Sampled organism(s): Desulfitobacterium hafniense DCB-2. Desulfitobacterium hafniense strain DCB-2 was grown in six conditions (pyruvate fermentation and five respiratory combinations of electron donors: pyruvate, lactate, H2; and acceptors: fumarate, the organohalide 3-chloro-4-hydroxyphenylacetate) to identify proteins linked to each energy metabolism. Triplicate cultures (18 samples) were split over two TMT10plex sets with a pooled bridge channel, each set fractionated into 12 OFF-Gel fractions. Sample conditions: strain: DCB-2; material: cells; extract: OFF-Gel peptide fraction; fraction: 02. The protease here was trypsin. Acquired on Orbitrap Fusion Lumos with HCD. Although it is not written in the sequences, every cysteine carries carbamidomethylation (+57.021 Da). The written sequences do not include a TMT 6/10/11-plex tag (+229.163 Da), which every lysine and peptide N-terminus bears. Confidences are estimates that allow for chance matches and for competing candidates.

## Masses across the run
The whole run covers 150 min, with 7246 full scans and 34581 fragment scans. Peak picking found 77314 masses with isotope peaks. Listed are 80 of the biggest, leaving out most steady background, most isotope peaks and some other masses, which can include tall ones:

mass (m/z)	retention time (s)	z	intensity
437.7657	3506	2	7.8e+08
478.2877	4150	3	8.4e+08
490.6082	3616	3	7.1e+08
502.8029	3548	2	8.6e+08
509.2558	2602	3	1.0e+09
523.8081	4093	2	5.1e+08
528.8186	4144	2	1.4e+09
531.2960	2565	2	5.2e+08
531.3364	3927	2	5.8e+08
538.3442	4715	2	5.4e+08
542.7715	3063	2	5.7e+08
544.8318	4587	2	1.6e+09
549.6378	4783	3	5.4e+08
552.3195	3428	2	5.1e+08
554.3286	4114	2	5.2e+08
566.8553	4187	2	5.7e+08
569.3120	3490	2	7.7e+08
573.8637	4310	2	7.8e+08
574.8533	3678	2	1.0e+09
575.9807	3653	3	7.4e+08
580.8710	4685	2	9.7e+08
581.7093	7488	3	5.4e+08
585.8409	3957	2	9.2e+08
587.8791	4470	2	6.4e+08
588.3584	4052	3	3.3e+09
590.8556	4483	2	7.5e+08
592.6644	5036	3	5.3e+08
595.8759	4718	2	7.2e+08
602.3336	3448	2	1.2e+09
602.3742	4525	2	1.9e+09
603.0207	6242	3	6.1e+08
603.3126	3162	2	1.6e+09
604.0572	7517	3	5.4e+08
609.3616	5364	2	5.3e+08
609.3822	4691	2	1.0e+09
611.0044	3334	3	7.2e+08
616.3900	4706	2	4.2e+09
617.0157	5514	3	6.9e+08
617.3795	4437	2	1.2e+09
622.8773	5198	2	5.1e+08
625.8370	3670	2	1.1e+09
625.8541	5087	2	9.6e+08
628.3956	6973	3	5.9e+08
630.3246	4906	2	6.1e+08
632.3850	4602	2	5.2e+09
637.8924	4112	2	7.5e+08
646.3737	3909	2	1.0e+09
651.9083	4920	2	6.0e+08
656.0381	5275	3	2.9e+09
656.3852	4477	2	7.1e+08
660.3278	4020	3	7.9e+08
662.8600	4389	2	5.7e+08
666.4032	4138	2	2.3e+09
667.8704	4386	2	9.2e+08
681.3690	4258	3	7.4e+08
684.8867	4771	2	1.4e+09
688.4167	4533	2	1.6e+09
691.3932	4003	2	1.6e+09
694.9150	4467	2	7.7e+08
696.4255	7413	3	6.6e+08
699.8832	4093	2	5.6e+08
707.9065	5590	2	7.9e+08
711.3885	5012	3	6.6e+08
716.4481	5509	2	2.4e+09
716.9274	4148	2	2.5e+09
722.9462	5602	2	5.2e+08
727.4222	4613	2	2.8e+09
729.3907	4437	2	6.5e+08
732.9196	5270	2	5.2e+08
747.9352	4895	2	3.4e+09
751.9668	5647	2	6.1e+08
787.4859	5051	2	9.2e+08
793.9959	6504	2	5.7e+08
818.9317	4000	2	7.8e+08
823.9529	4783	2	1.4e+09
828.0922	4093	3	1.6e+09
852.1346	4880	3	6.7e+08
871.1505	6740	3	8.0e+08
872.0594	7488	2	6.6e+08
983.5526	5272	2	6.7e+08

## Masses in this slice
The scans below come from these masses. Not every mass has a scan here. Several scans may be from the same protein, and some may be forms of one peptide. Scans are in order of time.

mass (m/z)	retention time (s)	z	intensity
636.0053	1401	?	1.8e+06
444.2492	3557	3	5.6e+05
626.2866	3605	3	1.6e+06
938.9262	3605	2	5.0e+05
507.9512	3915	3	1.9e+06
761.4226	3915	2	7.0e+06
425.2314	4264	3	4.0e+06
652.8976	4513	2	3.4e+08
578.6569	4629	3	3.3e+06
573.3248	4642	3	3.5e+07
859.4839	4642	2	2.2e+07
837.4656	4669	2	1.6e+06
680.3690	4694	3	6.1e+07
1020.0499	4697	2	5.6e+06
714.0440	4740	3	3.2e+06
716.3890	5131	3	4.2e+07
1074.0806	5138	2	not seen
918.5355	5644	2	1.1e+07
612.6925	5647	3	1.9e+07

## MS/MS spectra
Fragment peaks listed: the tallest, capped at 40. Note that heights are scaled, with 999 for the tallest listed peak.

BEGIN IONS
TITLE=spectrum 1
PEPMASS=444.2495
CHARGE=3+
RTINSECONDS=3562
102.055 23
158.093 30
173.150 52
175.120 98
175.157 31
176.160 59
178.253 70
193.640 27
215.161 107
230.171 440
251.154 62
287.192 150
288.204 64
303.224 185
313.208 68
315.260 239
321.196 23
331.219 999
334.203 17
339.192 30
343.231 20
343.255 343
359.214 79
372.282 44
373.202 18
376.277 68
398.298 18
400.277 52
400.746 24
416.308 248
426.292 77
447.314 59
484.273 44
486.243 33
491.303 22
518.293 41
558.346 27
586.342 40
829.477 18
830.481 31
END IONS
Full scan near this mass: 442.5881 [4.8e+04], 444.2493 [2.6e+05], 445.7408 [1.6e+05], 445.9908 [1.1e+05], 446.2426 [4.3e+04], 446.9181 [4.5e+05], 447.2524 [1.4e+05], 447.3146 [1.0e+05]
Peak annotations: y1 +R (175.120); y6++ (373.202); b1 +L (343.255); b3 +QD (586.342); y1-NH3 (158.093); y4-NH3 (486.243); a1 (315.260); a3 (558.346); imm E (102.055); whole tag (230.171)
Likeliest peptide: LQDEIGRDR
Probability correct: 35%
From: DNA gyrase subunit B (gyrB, B8FXX0), if the peptide is right

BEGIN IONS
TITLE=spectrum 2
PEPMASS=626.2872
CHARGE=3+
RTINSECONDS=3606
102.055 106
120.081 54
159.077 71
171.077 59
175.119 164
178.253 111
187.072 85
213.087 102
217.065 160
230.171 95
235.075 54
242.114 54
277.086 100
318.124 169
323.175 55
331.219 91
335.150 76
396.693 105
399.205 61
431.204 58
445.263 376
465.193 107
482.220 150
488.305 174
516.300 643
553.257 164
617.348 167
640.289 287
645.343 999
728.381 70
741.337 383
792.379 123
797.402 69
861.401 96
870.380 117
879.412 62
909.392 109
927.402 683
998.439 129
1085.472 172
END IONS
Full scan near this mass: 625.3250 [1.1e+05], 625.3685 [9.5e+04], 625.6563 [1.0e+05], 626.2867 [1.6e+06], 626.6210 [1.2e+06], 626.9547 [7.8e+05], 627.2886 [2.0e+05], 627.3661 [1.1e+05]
Peak annotations: y1 +R (175.119); y2 +C (335.150); y3 +F (482.220); y4 +A (553.257); y5 +S (640.289); y6 +T (741.337); y7 +E (870.380); y8 +G (927.402); y9 +A (998.439); y10 +S (1085.472); b1 +T (331.219); b2 +N (445.263); b3 +A (516.300); b4 +E (645.343); b5 +M[Oxidation] (792.379); b6 +S (879.412); y2-NH3 (318.124); y3-NH3 (465.193); y8-H2O (909.392); b5-CH4SO (728.381); b6-H2O (861.401); a3 (488.305); a4 (617.348); int. SA (159.077); int. GE (187.072); int. M[Oxidation]S-H2O (217.065); int. M[Oxidation]S (235.075); int. EM[Oxidation] (277.086); imm E (102.055); imm F (120.081); whole tag (230.171)
Likeliest peptide: TNAEM[Oxidation]SAGETSAFCR
Probability correct: 99%
From: Mg chelatase, subunit ChlI (Dhaf_3733, B8FRI9)

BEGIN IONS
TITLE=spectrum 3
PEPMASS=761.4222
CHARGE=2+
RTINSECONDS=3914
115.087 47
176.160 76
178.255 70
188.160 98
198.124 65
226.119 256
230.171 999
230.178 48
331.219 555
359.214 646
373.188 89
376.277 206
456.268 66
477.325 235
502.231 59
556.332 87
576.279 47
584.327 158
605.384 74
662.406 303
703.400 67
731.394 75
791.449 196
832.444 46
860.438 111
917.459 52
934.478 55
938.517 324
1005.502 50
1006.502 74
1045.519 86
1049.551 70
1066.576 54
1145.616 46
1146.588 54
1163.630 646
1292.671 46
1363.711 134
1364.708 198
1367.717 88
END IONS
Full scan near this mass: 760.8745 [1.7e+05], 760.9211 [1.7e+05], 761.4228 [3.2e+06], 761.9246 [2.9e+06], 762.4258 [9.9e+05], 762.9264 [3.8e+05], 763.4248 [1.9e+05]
Peak annotations: y1 +K (376.277); y2 +T (477.325); y3 +Q (605.384); y4 +G (662.406); y5 +E (791.449); y6 +F (938.517); y7 +Q (1066.576); y8 +P (1163.630); b1 +E (359.214); b2 +P (456.268); b3 +Q (584.327); b4 +F (731.394); b5 +E (860.438); b6 +G (917.459); b7 +Q (1045.519); y7-NH3 (1049.551); y8-H2O (1145.616); a1 (331.219); a3 (556.332); a4 (703.400); a5 (832.444); int. PQ-CO (198.124); int. PQ (226.119); int. PQF (373.188); int. PQFE (502.231); whole tag (230.171)
Likeliest peptide: EPQFEGQTK
Probability correct: 99%
From: DNA gyrase subunit B (gyrB, B8FXX0)

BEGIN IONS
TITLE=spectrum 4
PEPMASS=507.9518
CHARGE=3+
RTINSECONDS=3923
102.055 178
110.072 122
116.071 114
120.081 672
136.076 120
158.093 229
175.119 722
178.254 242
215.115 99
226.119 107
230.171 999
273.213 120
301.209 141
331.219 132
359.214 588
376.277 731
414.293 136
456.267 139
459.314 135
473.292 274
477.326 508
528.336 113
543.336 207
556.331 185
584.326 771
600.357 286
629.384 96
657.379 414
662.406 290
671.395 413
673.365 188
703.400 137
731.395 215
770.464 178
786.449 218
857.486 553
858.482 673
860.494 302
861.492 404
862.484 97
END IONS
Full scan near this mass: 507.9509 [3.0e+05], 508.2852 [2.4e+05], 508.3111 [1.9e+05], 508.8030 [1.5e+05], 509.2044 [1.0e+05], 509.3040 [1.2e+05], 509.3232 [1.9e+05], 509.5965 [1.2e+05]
The same neutral mass as scan 3, at another charge and at about the same time. Shared peaks include that scan's b1, b2, b3, b4, y1, y2 and y4.
Peak annotations: y1 +K (376.277); y2 +T (477.326); y4 +GQ (662.406); b1 +E (359.214); b2 +P (456.267); b3 +Q (584.326); b4 +F (731.395); y2-H2O (459.314); a1 (331.219); a3 (556.331); a4 (703.400); imm E (102.055); imm F (120.081); whole tag (230.171)
Likeliest peptide: EPQFEGQTK
Probability correct: 99%
From: DNA gyrase subunit B (gyrB, B8FXX0)

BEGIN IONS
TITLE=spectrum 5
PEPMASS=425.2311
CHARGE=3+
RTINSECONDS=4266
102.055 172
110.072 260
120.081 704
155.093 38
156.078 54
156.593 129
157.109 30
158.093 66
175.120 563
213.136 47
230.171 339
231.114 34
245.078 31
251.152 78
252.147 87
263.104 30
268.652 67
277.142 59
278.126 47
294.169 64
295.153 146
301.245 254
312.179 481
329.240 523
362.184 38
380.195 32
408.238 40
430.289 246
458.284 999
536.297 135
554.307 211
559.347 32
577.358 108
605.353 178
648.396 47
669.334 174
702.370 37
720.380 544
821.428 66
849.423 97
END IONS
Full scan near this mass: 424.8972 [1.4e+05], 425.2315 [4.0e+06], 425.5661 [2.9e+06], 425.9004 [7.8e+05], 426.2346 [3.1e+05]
Peak annotations: y1 +R (175.120); y2 +H (312.179); y2++ (156.593); y3++ +L (213.136); y4 +E (554.307); y5 +D (669.334); b1 +V (329.240); b2 +E (458.284); b3 +F (605.353); b4 +D (720.380); b5 +E (849.423); y1-H2O (157.109); y1-NH3 (158.093); y2-H2O (294.169); y2-NH3 (295.153); y3-NH3 (408.238); y4-H2O (536.297); y4-H2O++ (268.652); b4-H2O (702.370); a1 (301.245); a2 (430.289); a3 (577.358); a5 (821.428); int. DE (245.078); int. LH (251.152); int. FD (263.104); int. ELH-H2O (362.184); int. ELH (380.195); imm E (102.055); imm H (110.072); imm F (120.081); whole tag (230.171)
Likeliest peptide: VEFDELHR
Probability correct: 99%
From: Mg chelatase, subunit ChlI (Dhaf_3733, B8FRI9)

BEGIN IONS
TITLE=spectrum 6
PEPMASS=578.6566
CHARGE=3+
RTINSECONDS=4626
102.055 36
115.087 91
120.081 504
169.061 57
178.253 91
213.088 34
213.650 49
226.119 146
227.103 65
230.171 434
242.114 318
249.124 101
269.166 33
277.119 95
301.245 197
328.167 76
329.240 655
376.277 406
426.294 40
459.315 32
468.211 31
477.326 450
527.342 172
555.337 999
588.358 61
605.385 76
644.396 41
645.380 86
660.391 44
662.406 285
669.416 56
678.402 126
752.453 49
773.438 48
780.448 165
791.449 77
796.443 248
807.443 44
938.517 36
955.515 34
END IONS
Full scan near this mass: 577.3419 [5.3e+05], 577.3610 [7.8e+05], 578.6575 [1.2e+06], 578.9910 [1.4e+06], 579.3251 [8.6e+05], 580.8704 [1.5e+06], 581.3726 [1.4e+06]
Against scan 4, the neutral mass is about 212.11 Da heavier. Recurring here: scan 4's y1, y2 and y4. Moved by the same mass: that scan's b3 to 796.443 (b5 here).
Peak annotations: y1 +K (376.277); y2 +T (477.326); y3 +Q (605.385); y4 +G (662.406); y5 +E (791.449); y6 +F (938.517); b1 +V (329.240); b2 +P (426.294); b3 +E (555.337); b5 +P[Oxidation]Q (796.443); y2-H2O (459.315); y3-NH3 (588.358); y4-H2O (644.396); y4-NH3 (645.380); y5-H2O (773.438); a1 (301.245); a3 (527.342); int. PE (227.103); int. P[Oxidation]Q (242.114); int. FE-CO (249.124); int. FE (277.119); int. PEP[Oxidation]Q (468.211); imm E (102.055); imm F (120.081); whole tag (230.171)
Likeliest peptide: VPEP[Oxidation]QFEGQTK
Probability correct: 75%
From: DNA gyrase subunit B (gyrB, B8FXX0), if the peptide is right

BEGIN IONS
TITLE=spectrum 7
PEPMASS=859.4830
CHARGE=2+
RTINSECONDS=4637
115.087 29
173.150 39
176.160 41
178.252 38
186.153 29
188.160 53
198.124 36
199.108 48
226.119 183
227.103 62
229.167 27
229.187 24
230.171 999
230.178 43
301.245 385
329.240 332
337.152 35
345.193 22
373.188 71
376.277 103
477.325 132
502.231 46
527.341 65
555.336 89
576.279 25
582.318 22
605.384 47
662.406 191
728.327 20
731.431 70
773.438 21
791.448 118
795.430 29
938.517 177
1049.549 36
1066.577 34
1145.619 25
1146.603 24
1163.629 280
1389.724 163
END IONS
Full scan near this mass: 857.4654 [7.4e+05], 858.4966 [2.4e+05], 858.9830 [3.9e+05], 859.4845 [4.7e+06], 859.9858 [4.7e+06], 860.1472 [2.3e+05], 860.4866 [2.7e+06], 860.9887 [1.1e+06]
Relative to scan 4, this peptide measures about 196.12 Da heavier. Recurring here: scan 4's y1, y2 and y4. Moved by the same mass: that scan's b1 to 555.336 (b3 here).
Peak annotations: y1 +K (376.277); y2 +T (477.325); y3 +Q (605.384); y4 +G (662.406); y5 +E (791.448); y6 +F (938.517); y7 +Q (1066.577); y8 +P (1163.629); y8++ (582.318); y10 +PE (1389.724); b1 +V (329.240); b3 +PE (555.336); y5-H2O (773.438); y7-NH3 (1049.549); y8-H2O (1145.619); y8-NH3 (1146.603); a1 (301.245); a3 (527.341); int. PQ-CO (198.124); int. PE-CO (199.108); int. PQ (226.119); int. PE (227.103); int. PQF (373.188); int. EPQF (502.231); int. PEPQFE (728.327); whole tag (230.171)
Likeliest peptide: VPEPQFEGQTK
Probability correct: 99%
From: DNA gyrase subunit B (gyrB, B8FXX0)

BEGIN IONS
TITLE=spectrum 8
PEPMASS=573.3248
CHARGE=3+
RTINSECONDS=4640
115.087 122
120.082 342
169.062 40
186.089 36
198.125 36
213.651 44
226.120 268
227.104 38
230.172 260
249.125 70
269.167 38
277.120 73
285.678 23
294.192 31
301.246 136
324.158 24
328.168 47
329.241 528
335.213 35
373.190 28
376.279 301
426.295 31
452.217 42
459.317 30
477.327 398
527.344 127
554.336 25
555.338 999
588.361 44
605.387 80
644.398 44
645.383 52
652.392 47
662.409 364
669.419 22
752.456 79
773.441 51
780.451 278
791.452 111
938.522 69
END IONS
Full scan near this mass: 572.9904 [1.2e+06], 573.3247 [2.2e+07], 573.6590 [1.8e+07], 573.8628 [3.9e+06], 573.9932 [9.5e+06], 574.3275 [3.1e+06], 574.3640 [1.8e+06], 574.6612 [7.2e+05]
The same neutral mass as scan 7, in a different charge state and at about the same time. Recurring here: scan 7's b1, b3, y1, y2, y3, y4, y5 and y6.
Peak annotations: y1 +K (376.279); y2 +T (477.327); y3 +Q (605.387); y4 +G (662.409); y5 +E (791.452); y6 +F (938.522); b1 +V (329.241); b2 +P (426.295); b3 +E (555.338); b4 +P (652.392); b5 +Q (780.451); y2-H2O (459.317); y3-NH3 (588.361); y3-H2O++ (294.192); y4-H2O (644.398); y4-NH3 (645.383); y5-H2O (773.441); a1 (301.246); a3 (527.344); a5 (752.456); int. GQ (186.089); int. PQ-CO (198.125); int. PQ (226.120); int. PE (227.104); int. FE-CO (249.125); int. FE (277.120); int. PEP (324.158); int. PQF (373.190); int. PEPQ (452.217); imm F (120.082); whole tag (230.172)
Likeliest peptide: VPEPQFEGQTK
Probability correct: 99%
From: DNA gyrase subunit B (gyrB, B8FXX0)

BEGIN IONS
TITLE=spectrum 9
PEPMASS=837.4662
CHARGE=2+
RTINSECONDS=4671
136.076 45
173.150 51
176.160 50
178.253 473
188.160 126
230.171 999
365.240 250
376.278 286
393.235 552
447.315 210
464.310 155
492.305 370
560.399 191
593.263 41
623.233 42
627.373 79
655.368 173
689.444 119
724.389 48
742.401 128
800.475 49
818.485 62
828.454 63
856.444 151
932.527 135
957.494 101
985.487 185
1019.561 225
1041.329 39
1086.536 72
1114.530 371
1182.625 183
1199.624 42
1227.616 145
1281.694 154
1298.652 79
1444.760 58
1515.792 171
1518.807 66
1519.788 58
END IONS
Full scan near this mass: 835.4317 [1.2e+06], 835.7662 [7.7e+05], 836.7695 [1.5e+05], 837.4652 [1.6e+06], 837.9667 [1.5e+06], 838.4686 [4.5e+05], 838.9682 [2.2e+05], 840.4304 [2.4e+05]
Peak annotations: y1 +K (376.278); y2 +A (447.315); y3 +L (560.399); y4 +E (689.444); y5 +E (818.485); y6 +N (932.527); y7 +S (1019.561); y8 +Y (1182.625); y9 +V (1281.694); b1 +Y (393.235); b2 +V (492.305); b3 +Y (655.368); b4 +S (742.401); b5 +N (856.444); b6 +E (985.487); b7 +E (1114.530); b8 +L (1227.616); b9 +A (1298.652); y5-H2O (800.475); b4-H2O (724.389); a1 (365.240); a2 (464.310); a3 (627.373); a6 (957.494); a7 (1086.536); a8 (1199.624); parent-H2O++ (828.454); imm Y (136.076); whole tag (230.171)
Likeliest peptide: YVYSNEELAK
Probability correct: 99%
From: DNA gyrase subunit B (gyrB, B8FXX0)

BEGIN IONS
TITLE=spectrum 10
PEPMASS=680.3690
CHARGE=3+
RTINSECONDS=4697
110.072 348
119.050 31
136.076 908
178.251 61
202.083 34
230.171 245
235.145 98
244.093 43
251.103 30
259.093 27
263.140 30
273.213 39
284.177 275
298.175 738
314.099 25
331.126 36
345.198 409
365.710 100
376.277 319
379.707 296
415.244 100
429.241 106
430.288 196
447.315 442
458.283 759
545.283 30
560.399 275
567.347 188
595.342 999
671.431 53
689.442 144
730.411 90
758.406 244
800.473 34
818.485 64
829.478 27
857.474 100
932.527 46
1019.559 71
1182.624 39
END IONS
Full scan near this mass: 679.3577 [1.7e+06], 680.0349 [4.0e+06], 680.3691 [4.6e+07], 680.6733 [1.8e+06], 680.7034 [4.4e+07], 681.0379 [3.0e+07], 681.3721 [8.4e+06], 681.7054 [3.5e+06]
Relative to scan 9, the neutral mass is about 365.17 Da heavier. Recurring here: that scan's y1, y2, y3, y4, y5, y6, y7 and y8. Moved by the same mass: that scan's b1 to 758.406 (b4 here), b2 to 857.474 (b5 here).
Peak annotations: y1 +K (376.277); y2 +A (447.315); y3 +L (560.399); y4 +E (689.442); y5 +E (818.485); y6 +N (932.527); y7 +S (1019.559); y8 +Y (1182.624); b1 +D (345.198); b2 +I (458.283); b3 +H (595.342); b3++ (298.175); b4 +Y (758.406); b4++ (379.707); b5 +V (857.474); b5++ (429.241); y4-H2O (671.431); y5-H2O (800.473); b7-H2O++ (545.283); a2 (430.288); a3 (567.347); a4 (730.411); a5 (829.478); int. SN (202.083); int. YV-CO (235.145); int. NE (244.093); int. YS (251.103); int. EE (259.093); int. YV (263.140); int. SNE (331.126); imm H (110.072); imm Y (136.076); whole tag (230.171)
Likeliest peptide: DIHYVYSNEELAK
Probability correct: 99%
From: DNA gyrase subunit B (gyrB, B8FXX0)

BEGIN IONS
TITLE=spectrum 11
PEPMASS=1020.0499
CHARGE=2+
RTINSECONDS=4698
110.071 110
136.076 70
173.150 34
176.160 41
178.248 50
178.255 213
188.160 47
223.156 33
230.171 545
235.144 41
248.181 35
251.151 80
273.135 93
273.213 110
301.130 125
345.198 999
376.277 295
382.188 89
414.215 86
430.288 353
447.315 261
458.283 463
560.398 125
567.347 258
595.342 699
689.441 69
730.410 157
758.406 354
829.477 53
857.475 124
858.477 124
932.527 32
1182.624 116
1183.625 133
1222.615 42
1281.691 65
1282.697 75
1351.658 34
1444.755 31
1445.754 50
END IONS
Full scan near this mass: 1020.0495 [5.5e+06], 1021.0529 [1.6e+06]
The same neutral mass as scan 10, at another charge and at about the same time. Recurring here: scan 10's b4, b5, y1, y2, y3, y4, y6 and y8.
Peak annotations: y1 +K (376.277); y2 +A (447.315); y3 +L (560.398); y4 +E (689.441); y6 +NE (932.527); y8 +YS (1182.624); y9 +V (1281.691); y10 +Y (1444.755); b1 +D (345.198); b2 +I (458.283); b3 +H (595.342); b4 +Y (758.406); b5 +V (857.475); a2 (430.288); a3 (567.347); a4 (730.410); a5 (829.477); int. IH-CO (223.156); int. IH (251.151); int. HY-CO (273.135); int. HY (301.130); int. IHY (414.215); imm H (110.071); imm Y (136.076); whole tag (230.171); b5 13C (858.477); y8 13C (1183.625); y9 13C (1282.697); y10 13C (1445.754)
Likeliest peptide: DIHYVYSNEELAK
Probability correct: 99%
From: DNA gyrase subunit B (gyrB, B8FXX0)

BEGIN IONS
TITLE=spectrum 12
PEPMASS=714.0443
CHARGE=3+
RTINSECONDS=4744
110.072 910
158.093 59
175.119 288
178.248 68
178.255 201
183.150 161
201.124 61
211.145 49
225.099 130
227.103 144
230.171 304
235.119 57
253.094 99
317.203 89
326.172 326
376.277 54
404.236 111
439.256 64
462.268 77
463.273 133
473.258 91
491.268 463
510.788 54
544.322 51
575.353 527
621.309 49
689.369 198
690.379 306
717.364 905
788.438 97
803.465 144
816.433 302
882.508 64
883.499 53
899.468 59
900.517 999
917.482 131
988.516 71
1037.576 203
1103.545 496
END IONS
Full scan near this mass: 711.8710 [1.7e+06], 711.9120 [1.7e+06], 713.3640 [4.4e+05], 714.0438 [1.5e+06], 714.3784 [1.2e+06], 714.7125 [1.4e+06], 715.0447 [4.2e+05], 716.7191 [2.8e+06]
Peak annotations: y1 +R (175.119); y4 +SSI (462.268); y5 +L (575.353); y6 +D (690.379); y7 +I (803.465); y8 +P (900.517); y9 +H (1037.576); b1 +S (317.203); b2 +S (404.236); b3 +S (491.268); b5 +PE (717.364); b6 +V (816.433); b7 +T (917.482); b8 +A (988.516); b9 +D (1103.545); y1-NH3 (158.093); y8-H2O (882.508); y8-NH3 (883.499); b3-H2O (473.258); b7-H2O (899.468); a3 (463.273); a5 (689.369); a6 (788.438); int. PI-CO (183.150); int. VT (201.124); int. PI (211.145); int. DH-CO (225.099); int. PE (227.103); int. HP (235.119); int. DH (253.094); int. PEV (326.172); int. PIDL (439.256); imm H (110.072); whole tag (230.171)
Likeliest peptide: SSSPEVTADHPIDLSSIR
Probability correct: 99%
From: Mg chelatase, subunit ChlI (Dhaf_3733, B8FRI9)

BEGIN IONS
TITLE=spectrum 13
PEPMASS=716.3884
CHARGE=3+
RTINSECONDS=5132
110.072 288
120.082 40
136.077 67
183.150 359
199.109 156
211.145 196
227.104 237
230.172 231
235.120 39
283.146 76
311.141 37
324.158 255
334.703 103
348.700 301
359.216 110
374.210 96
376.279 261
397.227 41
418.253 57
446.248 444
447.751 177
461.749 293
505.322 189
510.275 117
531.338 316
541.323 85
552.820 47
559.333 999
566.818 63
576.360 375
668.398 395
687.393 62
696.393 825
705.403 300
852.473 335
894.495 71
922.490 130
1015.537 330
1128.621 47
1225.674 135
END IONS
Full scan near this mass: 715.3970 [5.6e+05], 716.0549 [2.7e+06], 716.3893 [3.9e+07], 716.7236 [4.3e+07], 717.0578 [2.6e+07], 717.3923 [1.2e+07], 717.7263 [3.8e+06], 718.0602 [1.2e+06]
Peak annotations: y1 +K (376.279); y2 +E (505.322); y3 +A (576.360); y4 +E (705.403); y5 +F (852.473); y6 +Y (1015.537); y7 +I (1128.621); y8 +P (1225.674); b1 +E (359.216); b2 +S (446.248); b3 +L (559.333); b4 +H (696.393); b4++ (348.700); b5++ +P (397.227); b6 +E (922.490); b6++ (461.749); b7++ +P (510.275); b8++ +I (566.818); y4-H2O (687.393); b3-H2O (541.323); a2 (418.253); a3 (531.338); a4 (668.398); a6 (894.495); int. PI-CO (183.150); int. PE-CO (199.109); int. PI (211.145); int. PE (227.104); int. HP (235.120); int. YF-CO (283.146); int. YF (311.141); int. PEP (324.158); int. PIY (374.210); imm H (110.072); imm F (120.082); imm Y (136.077); whole tag (230.172)
Likeliest peptide: ESLHPEPIYFEAEK
Probability correct: 99%
From: DNA gyrase subunit B (gyrB, B8FXX0)

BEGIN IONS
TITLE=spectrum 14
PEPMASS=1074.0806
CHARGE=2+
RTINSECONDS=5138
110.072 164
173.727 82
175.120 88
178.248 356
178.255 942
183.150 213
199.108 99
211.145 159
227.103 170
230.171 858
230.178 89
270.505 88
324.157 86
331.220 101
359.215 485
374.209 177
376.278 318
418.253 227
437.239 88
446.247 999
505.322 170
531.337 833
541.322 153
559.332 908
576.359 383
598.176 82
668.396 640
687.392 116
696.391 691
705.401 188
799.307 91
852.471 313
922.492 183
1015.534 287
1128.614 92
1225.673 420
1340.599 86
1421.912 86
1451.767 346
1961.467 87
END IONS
Same neutral mass as scan 13, in a different charge state and at about the same time. Shared peaks include that scan's y1, y2, y3, y4, y5, y6, y7 and y8.
Peak annotations: y1 +K (376.278); y2 +E (505.322); y3 +A (576.359); y4 +E (705.401); y5 +F (852.471); y6 +Y (1015.534); y7 +I (1128.614); y8 +P (1225.673); y10 +PE (1451.767); b1 +E (359.215); b2 +S (446.247); b3 +L (559.332); b4 +H (696.391); b6 +PE (922.492); y4-H2O (687.392); b3-H2O (541.322); a1 (331.220); a2 (418.253); a3 (531.337); a4 (668.396); int. PI-CO (183.150); int. PE-CO (199.108); int. PI (211.145); int. PE (227.103); int. PEP (324.157); int. PIY (374.209); int. PEPI (437.239); imm H (110.072); whole tag (230.171)
Likeliest peptide: ESLHPEPIYFEAEK
Probability correct: 99%
From: DNA gyrase subunit B (gyrB, B8FXX0)

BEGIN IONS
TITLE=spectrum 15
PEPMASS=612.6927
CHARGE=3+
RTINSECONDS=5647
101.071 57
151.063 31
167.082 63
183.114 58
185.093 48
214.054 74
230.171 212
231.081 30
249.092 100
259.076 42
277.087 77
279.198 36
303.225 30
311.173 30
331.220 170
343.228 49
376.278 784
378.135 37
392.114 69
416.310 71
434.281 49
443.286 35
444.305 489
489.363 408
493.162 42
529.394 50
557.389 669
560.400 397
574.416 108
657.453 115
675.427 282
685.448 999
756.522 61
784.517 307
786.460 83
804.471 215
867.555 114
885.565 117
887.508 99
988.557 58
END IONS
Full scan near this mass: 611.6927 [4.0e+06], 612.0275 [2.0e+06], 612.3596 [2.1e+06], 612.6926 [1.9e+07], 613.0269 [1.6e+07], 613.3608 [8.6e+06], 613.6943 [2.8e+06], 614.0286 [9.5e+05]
Peak annotations: y1 +K (376.278); y2 +I (489.363); y3 +A (560.400); y4 +D (675.427); y5 +E (804.471); b1 +T (331.220); b2 +I (444.305); b3 +L (557.389); b4 +Q (685.448); b5 +V (784.517); b6 +T (885.565); y5-H2O (786.460); y6-CH4SO (887.508); y7-CH4SO (988.557); b6-H2O (867.555); a1 (303.225); a2 (416.310); a3 (529.394); a4 (657.453); a5 (756.522); int. TM[Oxidation]-H2O (231.081); int. TM[Oxidation] (249.092); int. M[Oxidation]E-H2O (259.076); int. M[Oxidation]E (277.087); int. TM[Oxidation]E (378.135); int. M[Oxidation]ED (392.114); int. TM[Oxidation]ED (493.162); imm Q (101.071); whole tag (230.171)
Likeliest peptide: TILQVTM[Oxidation]EDAIK
Probability correct: 99%
From: DNA gyrase subunit B (gyrB, B8FXX0)

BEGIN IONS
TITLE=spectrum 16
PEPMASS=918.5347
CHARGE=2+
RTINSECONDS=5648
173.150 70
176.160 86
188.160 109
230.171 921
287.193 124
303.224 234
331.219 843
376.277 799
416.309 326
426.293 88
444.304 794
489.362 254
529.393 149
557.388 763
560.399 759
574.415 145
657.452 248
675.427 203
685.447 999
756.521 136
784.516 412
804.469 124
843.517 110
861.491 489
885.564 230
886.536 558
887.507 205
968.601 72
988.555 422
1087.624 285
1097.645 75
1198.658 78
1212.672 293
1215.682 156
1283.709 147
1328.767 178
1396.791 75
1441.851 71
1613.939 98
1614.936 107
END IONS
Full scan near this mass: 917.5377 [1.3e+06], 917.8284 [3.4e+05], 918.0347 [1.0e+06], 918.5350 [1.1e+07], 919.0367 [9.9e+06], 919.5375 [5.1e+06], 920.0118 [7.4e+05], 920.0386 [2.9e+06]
The same neutral mass as scan 15, in a different charge state and at about the same time. Shared peaks include scan 15's b4, b5, b6, y1, y2, y3, y4 and y5.
Peak annotations: y1 +K (376.277); y2 +I (489.362); y3 +A (560.399); y4 +D (675.427); y5 +E (804.469); b1 +T (331.219); b2 +I (444.304); b3 +L (557.388); b4 +Q (685.447); b5 +V (784.516); b6 +T (885.564); y6-CH4SO (887.507); y7-CH4SO (988.555); y8-CH4SO (1087.624); y9-CH4SO (1215.682); y10-CH4SO (1328.767); y11-CH4SO (1441.851); b2-H2O (426.293); b7-CH4SO (968.601); b8-CH4SO (1097.645); b9-CH4SO (1212.672); b10-CH4SO (1283.709); b11-CH4SO (1396.791); a1 (303.224); a2 (416.309); a3 (529.393); a4 (657.452); a5 (756.521); parent-CH4SO++ (886.536); whole tag (230.171)
Likeliest peptide: TILQVTM[Oxidation]EDAIK
Probability correct: 99%
From: DNA gyrase subunit B (gyrB, B8FXX0)

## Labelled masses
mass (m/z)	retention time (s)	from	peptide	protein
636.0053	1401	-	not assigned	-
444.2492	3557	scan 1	LQDEIGRDR (only a guess)	gyrB, if the peptide is right
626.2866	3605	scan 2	TNAEM[Oxidation]SAGETSAFCR	Mg chelatase, subunit ChlI (B8FRI9)
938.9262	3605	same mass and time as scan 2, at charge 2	TNAEM[Oxidation]SAGETSAFCR	Mg chelatase, subunit ChlI (B8FRI9)
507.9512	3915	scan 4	EPQFEGQTK	gyrB
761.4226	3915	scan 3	EPQFEGQTK	gyrB
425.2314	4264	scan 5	VEFDELHR	Mg chelatase, subunit ChlI (B8FRI9)
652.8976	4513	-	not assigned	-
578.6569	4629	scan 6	VPEP[Oxidation]QFEGQTK (uncertain)	gyrB, if the peptide is right
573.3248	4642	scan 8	VPEPQFEGQTK	gyrB
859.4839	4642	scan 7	VPEPQFEGQTK	gyrB
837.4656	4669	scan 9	YVYSNEELAK	gyrB
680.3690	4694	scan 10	DIHYVYSNEELAK	gyrB
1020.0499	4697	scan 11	DIHYVYSNEELAK	gyrB
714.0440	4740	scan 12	SSSPEVTADHPIDLSSIR	Mg chelatase, subunit ChlI (B8FRI9)
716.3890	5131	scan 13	ESLHPEPIYFEAEK	gyrB
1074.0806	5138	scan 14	ESLHPEPIYFEAEK	gyrB
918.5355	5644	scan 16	TILQVTM[Oxidation]EDAIK	gyrB
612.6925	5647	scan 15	TILQVTM[Oxidation]EDAIK	gyrB

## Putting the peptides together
- Scans 2, 5 and 12: 3 peptides of Mg chelatase, subunit ChlI (Dhaf_3733, B8FRI9). These scans cover residues 180-197, 394-401 and 431-445 of its 507 residues.
- Scans 3, 4, 7, 8, 9, 10, 11, 13, 14, 15 and 16: 6 peptides of DNA gyrase subunit B (gyrB, B8FXX0). These scans cover residues 245-258, 338-348, 552-564 and 601-612 of its 644 residues. Scans 1 and 6 may belong here too.